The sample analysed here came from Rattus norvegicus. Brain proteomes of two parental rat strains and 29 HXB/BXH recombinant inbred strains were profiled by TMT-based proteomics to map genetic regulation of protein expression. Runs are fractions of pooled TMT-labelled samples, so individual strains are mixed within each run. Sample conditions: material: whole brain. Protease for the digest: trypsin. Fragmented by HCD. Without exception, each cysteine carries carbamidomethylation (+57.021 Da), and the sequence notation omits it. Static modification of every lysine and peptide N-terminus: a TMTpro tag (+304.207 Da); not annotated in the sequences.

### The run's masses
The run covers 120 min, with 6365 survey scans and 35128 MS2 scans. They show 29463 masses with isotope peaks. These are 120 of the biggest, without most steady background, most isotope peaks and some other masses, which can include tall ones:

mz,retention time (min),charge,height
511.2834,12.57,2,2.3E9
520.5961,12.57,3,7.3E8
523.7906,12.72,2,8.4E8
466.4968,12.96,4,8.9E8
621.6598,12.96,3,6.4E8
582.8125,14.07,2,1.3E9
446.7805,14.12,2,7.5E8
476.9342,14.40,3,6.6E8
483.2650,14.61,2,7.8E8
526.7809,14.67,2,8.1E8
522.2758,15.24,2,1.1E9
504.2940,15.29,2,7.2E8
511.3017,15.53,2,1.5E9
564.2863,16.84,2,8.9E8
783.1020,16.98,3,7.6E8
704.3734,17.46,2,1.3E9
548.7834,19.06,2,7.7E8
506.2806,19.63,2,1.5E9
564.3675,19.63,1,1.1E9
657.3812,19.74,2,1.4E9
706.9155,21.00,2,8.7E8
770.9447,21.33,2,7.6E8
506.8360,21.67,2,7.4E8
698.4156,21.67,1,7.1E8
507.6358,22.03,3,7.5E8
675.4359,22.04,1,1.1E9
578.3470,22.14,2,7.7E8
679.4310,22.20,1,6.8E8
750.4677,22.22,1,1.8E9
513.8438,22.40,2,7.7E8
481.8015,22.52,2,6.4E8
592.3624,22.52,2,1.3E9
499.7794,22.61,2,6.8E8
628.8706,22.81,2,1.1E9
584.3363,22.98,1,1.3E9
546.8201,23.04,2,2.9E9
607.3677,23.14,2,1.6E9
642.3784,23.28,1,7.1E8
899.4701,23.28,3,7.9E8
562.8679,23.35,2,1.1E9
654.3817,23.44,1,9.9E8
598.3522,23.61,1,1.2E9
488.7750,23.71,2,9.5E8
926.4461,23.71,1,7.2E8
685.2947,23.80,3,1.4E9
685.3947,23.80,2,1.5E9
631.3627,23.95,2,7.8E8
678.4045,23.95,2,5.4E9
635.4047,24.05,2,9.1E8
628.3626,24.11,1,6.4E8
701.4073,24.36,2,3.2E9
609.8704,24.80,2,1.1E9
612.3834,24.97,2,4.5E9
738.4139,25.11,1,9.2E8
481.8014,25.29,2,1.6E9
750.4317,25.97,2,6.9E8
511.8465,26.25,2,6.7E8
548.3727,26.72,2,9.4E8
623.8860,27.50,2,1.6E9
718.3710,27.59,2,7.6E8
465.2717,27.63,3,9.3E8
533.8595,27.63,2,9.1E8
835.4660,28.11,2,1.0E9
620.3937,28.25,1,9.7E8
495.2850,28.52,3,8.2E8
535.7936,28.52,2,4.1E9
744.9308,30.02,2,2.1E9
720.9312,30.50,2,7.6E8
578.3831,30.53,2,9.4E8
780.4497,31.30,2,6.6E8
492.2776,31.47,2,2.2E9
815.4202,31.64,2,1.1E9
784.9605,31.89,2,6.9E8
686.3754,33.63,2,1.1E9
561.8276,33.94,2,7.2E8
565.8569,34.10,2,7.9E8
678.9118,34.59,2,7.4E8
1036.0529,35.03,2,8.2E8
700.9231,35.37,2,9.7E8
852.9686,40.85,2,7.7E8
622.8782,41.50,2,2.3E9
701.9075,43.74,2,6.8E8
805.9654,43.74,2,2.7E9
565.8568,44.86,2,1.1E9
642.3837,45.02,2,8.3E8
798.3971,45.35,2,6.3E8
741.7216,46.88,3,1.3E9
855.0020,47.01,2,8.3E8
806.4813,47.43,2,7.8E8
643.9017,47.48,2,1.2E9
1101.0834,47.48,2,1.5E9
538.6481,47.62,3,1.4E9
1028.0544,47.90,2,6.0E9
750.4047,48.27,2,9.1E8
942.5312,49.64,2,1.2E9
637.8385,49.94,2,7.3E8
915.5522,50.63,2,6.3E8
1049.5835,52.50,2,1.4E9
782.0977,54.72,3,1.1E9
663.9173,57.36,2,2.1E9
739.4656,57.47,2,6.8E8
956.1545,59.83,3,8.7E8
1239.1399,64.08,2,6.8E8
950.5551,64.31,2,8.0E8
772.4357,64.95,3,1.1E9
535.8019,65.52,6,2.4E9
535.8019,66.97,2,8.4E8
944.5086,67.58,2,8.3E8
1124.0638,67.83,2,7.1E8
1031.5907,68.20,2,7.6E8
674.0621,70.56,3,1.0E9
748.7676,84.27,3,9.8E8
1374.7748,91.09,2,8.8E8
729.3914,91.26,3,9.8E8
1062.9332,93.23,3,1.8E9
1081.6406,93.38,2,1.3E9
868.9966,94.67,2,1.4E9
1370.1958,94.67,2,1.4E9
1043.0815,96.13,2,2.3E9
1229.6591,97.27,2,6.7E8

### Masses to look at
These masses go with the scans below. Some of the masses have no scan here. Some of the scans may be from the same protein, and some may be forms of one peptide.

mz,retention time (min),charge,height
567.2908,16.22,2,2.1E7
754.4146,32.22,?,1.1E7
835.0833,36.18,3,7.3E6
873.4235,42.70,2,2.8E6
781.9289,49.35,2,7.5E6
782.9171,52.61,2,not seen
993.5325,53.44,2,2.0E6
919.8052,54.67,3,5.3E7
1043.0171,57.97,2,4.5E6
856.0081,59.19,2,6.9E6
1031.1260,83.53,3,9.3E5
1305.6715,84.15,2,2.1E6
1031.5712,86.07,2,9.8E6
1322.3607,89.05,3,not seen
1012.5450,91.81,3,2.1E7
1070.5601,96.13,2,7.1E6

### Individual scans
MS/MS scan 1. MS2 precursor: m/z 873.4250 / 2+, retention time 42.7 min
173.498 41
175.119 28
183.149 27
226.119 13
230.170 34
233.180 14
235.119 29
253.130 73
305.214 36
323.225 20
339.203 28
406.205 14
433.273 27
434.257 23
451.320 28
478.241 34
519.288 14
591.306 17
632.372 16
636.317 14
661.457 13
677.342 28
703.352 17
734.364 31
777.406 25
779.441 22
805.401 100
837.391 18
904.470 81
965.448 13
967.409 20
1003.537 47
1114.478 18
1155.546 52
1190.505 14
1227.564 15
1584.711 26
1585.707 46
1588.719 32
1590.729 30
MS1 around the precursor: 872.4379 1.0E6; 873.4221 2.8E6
Ranking:
1) GNDSCEFLLSSGR: confident, 99%
Peak assignments:
173.498 41 ?
175.119 28 y1
183.149 27 ?
226.119 13 ?
230.170 34 ?
233.180 14 ?
235.119 29 ?
253.130 73 ?
305.214 36 whole tag
323.225 20 ?
339.203 28 ?
406.205 14 y4
433.273 27 ?
434.257 23 ?
451.320 28 ?
478.241 34 ?
519.288 14 y5
591.306 17 b3
632.372 16 y6
636.317 14 ?
661.457 13 ?
677.342 28 ?
703.352 17 ?
734.364 31 ?
777.406 25 ?
779.441 22 y7
805.401 100 ?
837.391 18 ?
904.470 81 ?
965.448 13 ?
967.409 20 b6
1003.537 47 ?
1114.478 18 b7
1155.546 52 y10
1190.505 14 ?
1227.564 15 b8
1584.711 26 ?
1585.707 46 ?
1588.719 32 ?
1590.729 30 ?

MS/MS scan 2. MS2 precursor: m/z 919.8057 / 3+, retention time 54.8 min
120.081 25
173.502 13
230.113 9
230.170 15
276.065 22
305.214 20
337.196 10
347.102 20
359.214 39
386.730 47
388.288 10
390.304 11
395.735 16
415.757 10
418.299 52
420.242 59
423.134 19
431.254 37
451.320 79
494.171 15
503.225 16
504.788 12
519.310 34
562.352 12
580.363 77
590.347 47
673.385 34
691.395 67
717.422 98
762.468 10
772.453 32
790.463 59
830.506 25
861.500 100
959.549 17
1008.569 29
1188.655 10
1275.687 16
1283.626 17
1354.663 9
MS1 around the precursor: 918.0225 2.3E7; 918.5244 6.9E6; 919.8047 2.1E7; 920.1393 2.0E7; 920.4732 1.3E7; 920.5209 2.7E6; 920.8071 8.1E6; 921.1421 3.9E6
Ranking:
1) DVATVAFCDAQSTQEIHEK: confident, 99%
Peak assignments:
120.081 25 immonium F
173.502 13 ?
230.113 9 int TQ
230.170 15 ?
276.065 22 int CD
305.214 20 whole tag
337.196 10 ?
347.102 20 int CDA
359.214 39 y3^2
386.730 47 ?
388.288 10 ?
390.304 11 ?
395.735 16 ?
415.757 10 y4^2
418.299 52 ?
420.242 59 b1
423.134 19 int FCD
431.254 37 ?
451.320 79 y1
494.171 15 int AFCD
503.225 16 ?
504.788 12 ?
519.310 34 b2
562.352 12 a3
580.363 77 y2
590.347 47 b3
673.385 34 b4-H2O
691.395 67 b4
717.422 98 y3
762.468 10 a5
772.453 32 b5-H2O
790.463 59 b5
830.506 25 y4
861.500 100 b6
959.549 17 y5
1008.569 29 b7
1188.655 10 y7
1275.687 16 y8
1283.626 17 b9
1354.663 9 b10

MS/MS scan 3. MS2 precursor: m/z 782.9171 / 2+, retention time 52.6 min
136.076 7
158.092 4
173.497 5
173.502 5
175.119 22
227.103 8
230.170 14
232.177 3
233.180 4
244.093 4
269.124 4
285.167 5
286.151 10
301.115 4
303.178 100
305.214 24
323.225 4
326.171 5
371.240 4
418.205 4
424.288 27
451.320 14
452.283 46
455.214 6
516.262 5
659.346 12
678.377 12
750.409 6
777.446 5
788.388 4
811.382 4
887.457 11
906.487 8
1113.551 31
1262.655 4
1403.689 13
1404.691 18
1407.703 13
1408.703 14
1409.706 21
Ranking:
1) FPEVELQDQR: confident, 99%
Peak assignments:
136.076 7 ?
158.092 4 y1-NH3
173.497 5 ?
173.502 5 ?
175.119 22 y1
227.103 8 int PE
230.170 14 ?
232.177 3 ?
233.180 4 ?
244.093 4 int QD
269.124 4 ?
285.167 5 y2-H2O
286.151 10 y2-NH3
301.115 4 ?
303.178 100 y2
305.214 24 whole tag
323.225 4 ?
326.171 5 int PEV
371.240 4 ?
418.205 4 y3
424.288 27 a1
451.320 14 ?
452.283 46 b1
455.214 6 int PEVE
516.262 5 ?
659.346 12 y5
678.377 12 b3
750.409 6 ?
777.446 5 b4
788.388 4 y6
811.382 4 ?
887.457 11 y7
906.487 8 b5
1113.551 31 y9
1262.655 4 b8
1403.689 13 ?
1404.691 18 ?
1407.703 13 ?
1408.703 14 ?
1409.706 21 ?

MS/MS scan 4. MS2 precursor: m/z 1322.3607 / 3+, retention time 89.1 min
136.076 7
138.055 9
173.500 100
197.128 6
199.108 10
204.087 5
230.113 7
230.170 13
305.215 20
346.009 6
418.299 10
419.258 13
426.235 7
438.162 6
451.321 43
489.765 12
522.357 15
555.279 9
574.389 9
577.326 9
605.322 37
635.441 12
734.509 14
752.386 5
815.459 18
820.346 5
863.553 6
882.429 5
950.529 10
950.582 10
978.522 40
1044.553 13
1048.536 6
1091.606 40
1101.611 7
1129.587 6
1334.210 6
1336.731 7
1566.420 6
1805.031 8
Ranking:
1) NGEPLYIPVTQEPAPM[+15.9949]TEDLLEEQSEVLAK: fairly confident, 90%
Peak assignments:
136.076 7 immonium Y
138.055 9 ?
173.500 100 ?
197.128 6 int PV
199.108 10 ?
204.087 5 ?
230.113 7 int TQ
230.170 13 ?
305.215 20 whole tag
346.009 6 ?
418.299 10 ?
419.258 13 b1
426.235 7 int PVTQ
438.162 6 ?
451.321 43 y1
489.765 12 ?
522.357 15 y2
555.279 9 int PVTQE
574.389 9 ?
577.326 9 a3
605.322 37 b3
635.441 12 y3
734.509 14 y4
752.386 5 ?
815.459 18 b5
820.346 5 ?
863.553 6 y5
882.429 5 ?
950.529 10 a6
950.582 10 y6
978.522 40 b6
1044.553 13 ?
1048.536 6 ?
1091.606 40 b7
1101.611 7 ?
1129.587 6 ?
1334.210 6 ?
1336.731 7 y9
1566.420 6 ?
1805.031 8 ?

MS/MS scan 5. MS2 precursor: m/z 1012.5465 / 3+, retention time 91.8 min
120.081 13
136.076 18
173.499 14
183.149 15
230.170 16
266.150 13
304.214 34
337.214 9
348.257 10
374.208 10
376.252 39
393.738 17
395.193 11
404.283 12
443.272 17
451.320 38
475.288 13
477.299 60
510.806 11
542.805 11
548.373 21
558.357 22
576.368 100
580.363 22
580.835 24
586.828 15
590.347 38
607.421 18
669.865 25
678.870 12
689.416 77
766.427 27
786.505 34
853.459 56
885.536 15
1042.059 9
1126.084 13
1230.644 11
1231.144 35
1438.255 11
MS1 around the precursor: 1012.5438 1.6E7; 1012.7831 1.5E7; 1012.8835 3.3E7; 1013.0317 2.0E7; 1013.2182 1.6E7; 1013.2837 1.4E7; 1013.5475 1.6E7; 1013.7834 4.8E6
Ranking:
1) ATVPIYATGVLTCYIQEEDRK: fairly confident, 90%
Peak assignments:
120.081 13 ?
136.076 18 immonium Y
173.499 14 ?
183.149 15 ?
230.170 16 ?
266.150 13 ?
304.214 34 y2^2
337.214 9 ?
348.257 10 a1
374.208 10 int PIY
376.252 39 b1
393.738 17 ?
395.193 11 ?
404.283 12 ?
443.272 17 ?
451.320 38 y1
475.288 13 ?
477.299 60 b2
510.806 11 ?
542.805 11 ?
548.373 21 a3
558.357 22 b3-H2O
576.368 100 b3
580.363 22 ?
580.835 24 ?
586.828 15 ?
590.347 38 ?
607.421 18 y2
669.865 25 ?
678.870 12 ?
689.416 77 ?
766.427 27 ?
786.505 34 b5
853.459 56 ?
885.536 15 ?
1042.059 9 ?
1126.084 13 ?
1230.644 11 y18^2
1231.144 35 ?
1438.255 11 ?

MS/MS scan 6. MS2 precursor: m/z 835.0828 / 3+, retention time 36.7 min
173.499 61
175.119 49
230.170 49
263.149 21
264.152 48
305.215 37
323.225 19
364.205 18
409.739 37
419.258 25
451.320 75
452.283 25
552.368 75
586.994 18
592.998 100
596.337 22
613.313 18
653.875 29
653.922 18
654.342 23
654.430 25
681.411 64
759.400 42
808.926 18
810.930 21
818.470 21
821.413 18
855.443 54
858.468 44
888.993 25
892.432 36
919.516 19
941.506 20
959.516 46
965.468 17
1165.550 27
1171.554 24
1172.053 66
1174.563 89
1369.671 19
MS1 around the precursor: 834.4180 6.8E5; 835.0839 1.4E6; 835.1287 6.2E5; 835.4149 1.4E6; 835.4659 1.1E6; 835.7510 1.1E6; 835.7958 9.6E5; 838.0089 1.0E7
Ranking:
1) GVSGDREENSFSLNSSISSAR: tentative, 60%
Peak assignments:
173.499 61 ?
175.119 49 y1
230.170 49 ?
263.149 21 ?
264.152 48 ?
305.215 37 whole tag
323.225 19 ?
364.205 18 ?
409.739 37 ?
419.258 25 ?
451.320 75 ?
452.283 25 ?
552.368 75 ?
586.994 18 ?
592.998 100 ?
596.337 22 ?
613.313 18 ?
653.875 29 ?
653.922 18 ?
654.342 23 ?
654.430 25 ?
681.411 64 ?
759.400 42 ?
808.926 18 ?
810.930 21 ?
818.470 21 ?
821.413 18 y8
855.443 54 ?
858.468 44 b6-H2O
888.993 25 ?
892.432 36 y16^2
919.516 19 ?
941.506 20 ?
959.516 46 ?
965.468 17 ?
1165.550 27 ?
1171.554 24 ?
1172.053 66 ?
1174.563 89 ?
1369.671 19 y13

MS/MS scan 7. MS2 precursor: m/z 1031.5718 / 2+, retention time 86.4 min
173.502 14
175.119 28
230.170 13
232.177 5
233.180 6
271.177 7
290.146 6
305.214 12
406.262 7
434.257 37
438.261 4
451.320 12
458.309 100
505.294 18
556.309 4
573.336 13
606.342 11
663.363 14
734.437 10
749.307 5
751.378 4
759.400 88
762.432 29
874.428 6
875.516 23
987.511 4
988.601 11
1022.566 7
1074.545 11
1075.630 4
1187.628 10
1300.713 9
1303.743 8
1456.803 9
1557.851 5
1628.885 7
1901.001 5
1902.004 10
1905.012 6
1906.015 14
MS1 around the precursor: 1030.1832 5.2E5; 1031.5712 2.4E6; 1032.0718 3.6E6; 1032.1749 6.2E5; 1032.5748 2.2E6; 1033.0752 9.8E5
Ranking:
1) EATGVLLSIDGEDGIIR: confident, 99%
Peak assignments:
173.502 14 ?
175.119 28 y1
230.170 13 ?
232.177 5 ?
233.180 6 ?
271.177 7 y2-NH3
290.146 6 ?
305.214 12 whole tag
406.262 7 a1
434.257 37 b1
438.261 4 ?
451.320 12 ?
458.309 100 y4
505.294 18 b2
556.309 4 y5-NH3
573.336 13 y5
606.342 11 b3
663.363 14 b4
734.437 10 a5
749.307 5 ?
751.378 4 ?
759.400 88 y7
762.432 29 b5
874.428 6 y8
875.516 23 b6
987.511 4 y9
988.601 11 b7
1022.566 7 precursor-H2O^2
1074.545 11 y10
1075.630 4 b8
1187.628 10 y11
1300.713 9 y12
1303.743 8 b10
1456.803 9 y14
1557.851 5 y15
1628.885 7 y16
1901.001 5 ?
1902.004 10 ?
1905.012 6 ?
1906.015 14 ?

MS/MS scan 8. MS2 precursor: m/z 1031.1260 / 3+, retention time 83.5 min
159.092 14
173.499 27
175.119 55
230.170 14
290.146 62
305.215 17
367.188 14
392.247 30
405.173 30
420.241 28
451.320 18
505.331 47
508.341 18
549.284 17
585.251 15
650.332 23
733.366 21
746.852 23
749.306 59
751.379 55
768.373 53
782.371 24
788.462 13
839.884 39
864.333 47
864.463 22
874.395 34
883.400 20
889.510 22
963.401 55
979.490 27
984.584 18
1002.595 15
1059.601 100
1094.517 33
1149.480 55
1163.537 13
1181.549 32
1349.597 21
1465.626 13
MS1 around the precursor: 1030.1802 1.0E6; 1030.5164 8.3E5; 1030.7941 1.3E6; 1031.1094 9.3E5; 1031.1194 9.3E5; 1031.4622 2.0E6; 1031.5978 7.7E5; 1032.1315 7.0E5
Ranking:
1) DETTIDDSIM[+15.9949]DADSLWVDTQDDDR: confident, 99%
Peak assignments:
159.092 14 immonium W
173.499 27 ?
175.119 55 y1
230.170 14 ?
290.146 62 y2
305.215 17 whole tag
367.188 14 ?
392.247 30 a1
405.173 30 y3
420.241 28 b1
451.320 18 ?
505.331 47 ?
508.341 18 ?
549.284 17 b2
585.251 15 ?
650.332 23 b3
733.366 21 b4-H2O
746.852 23 ?
749.306 59 y6
751.379 55 b4
768.373 53 ?
782.371 24 ?
788.462 13 ?
839.884 39 ?
864.333 47 y7
864.463 22 b5
874.395 34 ?
883.400 20 ?
889.510 22 ?
963.401 55 y8
979.490 27 b6
984.584 18 ?
1002.595 15 ?
1059.601 100 ?
1094.517 33 b7
1149.480 55 y9
1163.537 13 b8-H2O
1181.549 32 b8
1349.597 21 y11
1465.626 13 ?

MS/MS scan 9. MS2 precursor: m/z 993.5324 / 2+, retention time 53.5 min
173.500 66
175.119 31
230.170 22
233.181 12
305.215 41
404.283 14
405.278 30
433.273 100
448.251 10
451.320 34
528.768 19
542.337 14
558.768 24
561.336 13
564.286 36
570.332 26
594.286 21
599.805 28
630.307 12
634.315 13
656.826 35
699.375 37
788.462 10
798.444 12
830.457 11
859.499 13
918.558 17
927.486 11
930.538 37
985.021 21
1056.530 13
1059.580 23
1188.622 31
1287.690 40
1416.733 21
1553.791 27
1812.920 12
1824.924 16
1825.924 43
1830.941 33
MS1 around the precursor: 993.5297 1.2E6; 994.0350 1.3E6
Ranking:
1) QHEVEEAANILTATR: confident, 99%
Peak assignments:
173.500 66 ?
175.119 31 y1
230.170 22 ?
233.181 12 ?
305.215 41 whole tag
404.283 14 ?
405.278 30 a1
433.273 100 b1
448.251 10 y4
451.320 34 ?
528.768 19 ?
542.337 14 a2
558.768 24 ?
561.336 13 y5
564.286 36 b7^2
570.332 26 b2
594.286 21 ?
599.805 28 b8^2
630.307 12 ?
634.315 13 ?
656.826 35 b9^2
699.375 37 b3
788.462 10 y7
798.444 12 b4
830.457 11 ?
859.499 13 y8
918.558 17 ?
927.486 11 b5
930.538 37 y9
985.021 21 precursor-NH3^2
1056.530 13 b6
1059.580 23 y10
1188.622 31 y11
1287.690 40 y12
1416.733 21 y13
1553.791 27 y14
1812.920 12 ?
1824.924 16 ?
1825.924 43 ?
1830.941 33 ?

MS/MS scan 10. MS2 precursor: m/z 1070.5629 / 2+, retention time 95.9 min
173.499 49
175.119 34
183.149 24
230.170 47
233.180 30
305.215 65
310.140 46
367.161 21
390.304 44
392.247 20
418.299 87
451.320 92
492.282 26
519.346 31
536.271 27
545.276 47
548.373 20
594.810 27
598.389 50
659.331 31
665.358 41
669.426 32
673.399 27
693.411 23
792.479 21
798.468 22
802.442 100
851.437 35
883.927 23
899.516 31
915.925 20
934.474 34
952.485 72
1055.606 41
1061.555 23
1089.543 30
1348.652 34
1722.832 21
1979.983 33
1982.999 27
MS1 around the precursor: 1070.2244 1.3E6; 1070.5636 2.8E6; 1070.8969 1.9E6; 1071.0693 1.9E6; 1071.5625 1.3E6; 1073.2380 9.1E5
Ranking:
1) LTSSVSCALDEAAAALTR: fairly confident, 90%
Peak assignments:
173.499 49 ?
175.119 34 y1
183.149 24 ?
230.170 47 ?
233.180 30 ?
305.215 65 whole tag
310.140 46 ?
367.161 21 ?
390.304 44 a1
392.247 20 ?
418.299 87 b1
451.320 92 ?
492.282 26 ?
519.346 31 b2
536.271 27 ?
545.276 47 ?
548.373 20 ?
594.810 27 ?
598.389 50 ?
659.331 31 ?
665.358 41 ?
669.426 32 ?
673.399 27 y7
693.411 23 b4
792.479 21 b5
798.468 22 ?
802.442 100 y8
851.437 35 ?
883.927 23 ?
899.516 31 ?
915.925 20 ?
934.474 34 ?
952.485 72 ?
1055.606 41 ?
1061.555 23 precursor-H2O^2
1089.543 30 ?
1348.652 34 y13
1722.832 21 y17
1979.983 33 ?
1982.999 27 ?

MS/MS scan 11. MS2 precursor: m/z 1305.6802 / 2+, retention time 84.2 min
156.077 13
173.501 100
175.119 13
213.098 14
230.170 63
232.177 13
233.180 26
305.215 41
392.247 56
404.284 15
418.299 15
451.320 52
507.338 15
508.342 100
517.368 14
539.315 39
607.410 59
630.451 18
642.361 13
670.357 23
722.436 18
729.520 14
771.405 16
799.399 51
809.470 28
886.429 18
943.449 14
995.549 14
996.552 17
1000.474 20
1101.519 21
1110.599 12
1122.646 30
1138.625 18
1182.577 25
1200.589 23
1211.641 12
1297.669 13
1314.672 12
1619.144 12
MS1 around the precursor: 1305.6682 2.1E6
Ranking:
1) SFMESGGTVLSTNWSDVGK: fairly confident, 90%
Peak assignments:
156.077 13 ?
173.501 100 ?
175.119 13 ?
213.098 14 ?
230.170 63 ?
232.177 13 ?
233.180 26 ?
305.215 41 whole tag
392.247 56 b1
404.284 15 ?
418.299 15 ?
451.320 52 y1
507.338 15 ?
508.342 100 y2
517.368 14 ?
539.315 39 b2
607.410 59 y3
630.451 18 ?
642.361 13 a3
670.357 23 b3
722.436 18 y4
729.520 14 ?
771.405 16 a4
799.399 51 b4
809.470 28 y5
886.429 18 b5
943.449 14 b6
995.549 14 y6
996.552 17 y6 M+1
1000.474 20 b7
1101.519 21 b8
1110.599 12 ?
1122.646 30 ?
1138.625 18 ?
1182.577 25 b9-H2O
1200.589 23 b9
1211.641 12 ?
1297.669 13 y9
1314.672 12 ?
1619.144 12 ?

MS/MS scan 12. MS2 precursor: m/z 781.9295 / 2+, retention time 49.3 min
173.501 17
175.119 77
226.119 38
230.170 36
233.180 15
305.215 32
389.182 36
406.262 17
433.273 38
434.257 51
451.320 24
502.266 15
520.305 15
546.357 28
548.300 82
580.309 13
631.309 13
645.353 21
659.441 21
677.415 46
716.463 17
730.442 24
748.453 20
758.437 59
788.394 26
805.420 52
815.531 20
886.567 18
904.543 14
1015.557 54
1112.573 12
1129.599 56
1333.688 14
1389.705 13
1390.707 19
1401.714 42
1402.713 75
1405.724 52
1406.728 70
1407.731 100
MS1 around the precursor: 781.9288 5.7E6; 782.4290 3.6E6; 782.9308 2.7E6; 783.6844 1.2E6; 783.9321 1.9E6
Ranking:
1) ENPLPQYLER: confident, 99%
Peak assignments:
173.501 17 ?
175.119 77 y1
226.119 38 ?
230.170 36 ?
233.180 15 ?
305.215 32 whole tag
389.182 36 int PQY
406.262 17 a1
433.273 38 ?
434.257 51 b1
451.320 24 ?
502.266 15 int LPQY
520.305 15 a2
546.357 28 ?
548.300 82 b2
580.309 13 y4
631.309 13 int PQYLE
645.353 21 b3
659.441 21 ?
677.415 46 ?
716.463 17 ?
730.442 24 a4
748.453 20 ?
758.437 59 b4
788.394 26 y6-NH3
805.420 52 y6
815.531 20 ?
886.567 18 ?
904.543 14 ?
1015.557 54 y8
1112.573 12 y9-NH3
1129.599 56 y9
1333.688 14 ?
1389.705 13 ?
1390.707 19 ?
1401.714 42 ?
1402.713 75 ?
1405.724 52 ?
1406.728 70 ?
1407.731 100 ?

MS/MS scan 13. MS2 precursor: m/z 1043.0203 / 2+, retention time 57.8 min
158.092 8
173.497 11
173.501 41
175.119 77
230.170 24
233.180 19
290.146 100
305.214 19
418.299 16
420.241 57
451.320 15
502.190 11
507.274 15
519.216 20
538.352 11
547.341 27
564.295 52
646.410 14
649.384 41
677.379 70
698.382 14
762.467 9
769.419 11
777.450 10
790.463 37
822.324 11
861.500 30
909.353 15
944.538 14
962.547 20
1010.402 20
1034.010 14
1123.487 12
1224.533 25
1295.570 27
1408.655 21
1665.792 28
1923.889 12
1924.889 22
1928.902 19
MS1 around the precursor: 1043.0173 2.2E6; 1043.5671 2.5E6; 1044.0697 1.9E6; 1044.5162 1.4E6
Ranking:
1) DSGIIATITSSSENDDR: confident, 99%
Peak assignments:
158.092 8 y1-NH3
173.497 11 ?
173.501 41 ?
175.119 77 y1
230.170 24 ?
233.180 19 ?
290.146 100 y2
305.214 19 whole tag
418.299 16 ?
420.241 57 b1
451.320 15 ?
502.190 11 y4-NH3
507.274 15 b2
519.216 20 y4
538.352 11 ?
547.341 27 ?
564.295 52 b3
646.410 14 ?
649.384 41 a4
677.379 70 b4
698.382 14 ?
762.467 9 a5
769.419 11 ?
777.450 10 ?
790.463 37 b5
822.324 11 y7
861.500 30 b6
909.353 15 y8
944.538 14 b7-H2O
962.547 20 b7
1010.402 20 y9
1034.010 14 precursor-H2O^2
1123.487 12 y10
1224.533 25 y11
1295.570 27 y12
1408.655 21 y13
1665.792 28 y16
1923.889 12 ?
1924.889 22 ?
1928.902 19 ?
Likely interfering peptide: LEVMGNQLQACSK (2+, m/z 1043.57): y1 451.320, y2 538.352, b2 547.341, b3 646.410, y3 698.382, y4 769.419, b4 777.450

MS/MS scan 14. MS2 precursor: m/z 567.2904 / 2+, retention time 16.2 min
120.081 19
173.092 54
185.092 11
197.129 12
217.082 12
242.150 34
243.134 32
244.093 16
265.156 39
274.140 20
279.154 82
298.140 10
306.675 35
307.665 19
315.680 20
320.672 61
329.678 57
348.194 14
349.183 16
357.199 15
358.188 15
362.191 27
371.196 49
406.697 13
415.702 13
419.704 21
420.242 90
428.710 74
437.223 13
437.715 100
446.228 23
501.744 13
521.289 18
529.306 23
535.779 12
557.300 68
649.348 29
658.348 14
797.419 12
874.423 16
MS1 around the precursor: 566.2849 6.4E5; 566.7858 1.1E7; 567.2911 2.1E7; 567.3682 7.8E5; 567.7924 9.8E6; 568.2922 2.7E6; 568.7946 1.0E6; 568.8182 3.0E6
Ranking:
1) DHTTDQL: fairly confident, 95%
Peak assignments:
120.081 19 ?
173.092 54 ?
185.092 11 ?
197.129 12 ?
217.082 12 ?
242.150 34 y2-H2O
243.134 32 y2-NH3
244.093 16 ?
265.156 39 ?
274.140 20 ?
279.154 82 ?
298.140 10 ?
306.675 35 ?
307.665 19 ?
315.680 20 ?
320.672 61 ?
329.678 57 ?
348.194 14 ?
349.183 16 ?
357.199 15 ?
358.188 15 ?
362.191 27 ?
371.196 49 b4-H2O^2
406.697 13 ?
415.702 13 ?
419.704 21 ?
420.242 90 b1
428.710 74 b5-H2O^2
437.223 13 ?
437.715 100 b5^2
446.228 23 ?
501.744 13 b6^2
521.289 18 ?
529.306 23 a2
535.779 12 ?
557.300 68 b2
649.348 29 ?
658.348 14 b3
797.419 12 ?
874.423 16 b5

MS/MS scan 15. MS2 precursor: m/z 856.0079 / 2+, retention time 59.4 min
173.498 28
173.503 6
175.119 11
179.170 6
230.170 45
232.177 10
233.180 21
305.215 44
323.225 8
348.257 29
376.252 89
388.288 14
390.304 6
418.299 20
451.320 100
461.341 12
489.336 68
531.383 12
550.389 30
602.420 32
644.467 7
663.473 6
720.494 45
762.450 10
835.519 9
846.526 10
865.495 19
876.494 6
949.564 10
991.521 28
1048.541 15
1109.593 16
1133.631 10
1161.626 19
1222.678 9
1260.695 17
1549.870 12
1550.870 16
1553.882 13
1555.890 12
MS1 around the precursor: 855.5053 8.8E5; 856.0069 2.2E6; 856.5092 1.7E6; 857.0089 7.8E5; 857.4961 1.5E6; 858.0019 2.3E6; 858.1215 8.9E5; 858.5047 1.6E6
Ranking:
1) AILCNDGLVK: confident, 99%
Peak assignments:
173.498 28 ?
173.503 6 ?
175.119 11 ?
179.170 6 ?
230.170 45 ?
232.177 10 ?
233.180 21 ?
305.215 44 whole tag
323.225 8 ?
348.257 29 a1
376.252 89 b1
388.288 14 ?
390.304 6 ?
418.299 20 ?
451.320 100 y1
461.341 12 a2
489.336 68 b2
531.383 12 ?
550.389 30 y2
602.420 32 b3
644.467 7 ?
663.473 6 y3
720.494 45 y4
762.450 10 b4
835.519 9 y5
846.526 10 ?
865.495 19 ?
876.494 6 b5
949.564 10 y6
991.521 28 b6
1048.541 15 b7
1109.593 16 y7
1133.631 10 a8
1161.626 19 b8
1222.678 9 y8
1260.695 17 b9
1549.870 12 ?
1550.870 16 ?
1553.882 13 ?
1555.890 12 ?

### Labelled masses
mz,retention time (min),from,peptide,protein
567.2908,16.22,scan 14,DHTTDQL,Ctbp1
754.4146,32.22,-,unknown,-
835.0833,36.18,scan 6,GVSGDREENSFSLNSSISSAR (uncertain),"Map2, if the peptide is right"
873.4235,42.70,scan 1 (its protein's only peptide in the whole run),GNDSCEFLLSSGR,Casd1 (rests on one peptide)
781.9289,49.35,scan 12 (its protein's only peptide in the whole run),ENPLPQYLER,Natd1 (rests on one peptide)
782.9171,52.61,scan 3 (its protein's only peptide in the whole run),FPEVELQDQR,Braf (rests on one peptide)
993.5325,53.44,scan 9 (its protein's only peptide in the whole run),QHEVEEAANILTATR,Acap2 (rests on one peptide)
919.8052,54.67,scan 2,DVATVAFCDAQSTQEIHEK,Ctbp1
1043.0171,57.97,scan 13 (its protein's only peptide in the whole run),DSGIIATITSSSENDDR,Tanc1 (rests on one peptide)
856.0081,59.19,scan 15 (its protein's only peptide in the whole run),AILCNDGLVK,Pick1 (rests on one peptide)
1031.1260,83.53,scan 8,DETTIDDSIM[+15.9949]DADSLWVDTQDDDR,Map2
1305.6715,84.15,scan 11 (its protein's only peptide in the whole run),SFMESGGTVLSTNWSDVGK,Sugt1 (rests on one peptide)
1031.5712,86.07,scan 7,EATGVLLSIDGEDGIIR,Supt5h
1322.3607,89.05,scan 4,NGEPLYIPVTQEPAPM[+15.9949]TEDLLEEQSEVLAK,Rab3gap1
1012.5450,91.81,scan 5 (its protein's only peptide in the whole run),ATVPIYATGVLTCYIQEEDRK,Relch (rests on one peptide)
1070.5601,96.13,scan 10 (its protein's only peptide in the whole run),LTSSVSCALDEAAAALTR,Ankrd17 (rests on one peptide)

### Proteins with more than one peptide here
- Scans 2 and 14: 2 peptides of C-terminal-binding protein 1 (Ctbp1, Q9Z2F5). These scans cover residues 36-54 and 424-430 of its 430 residues.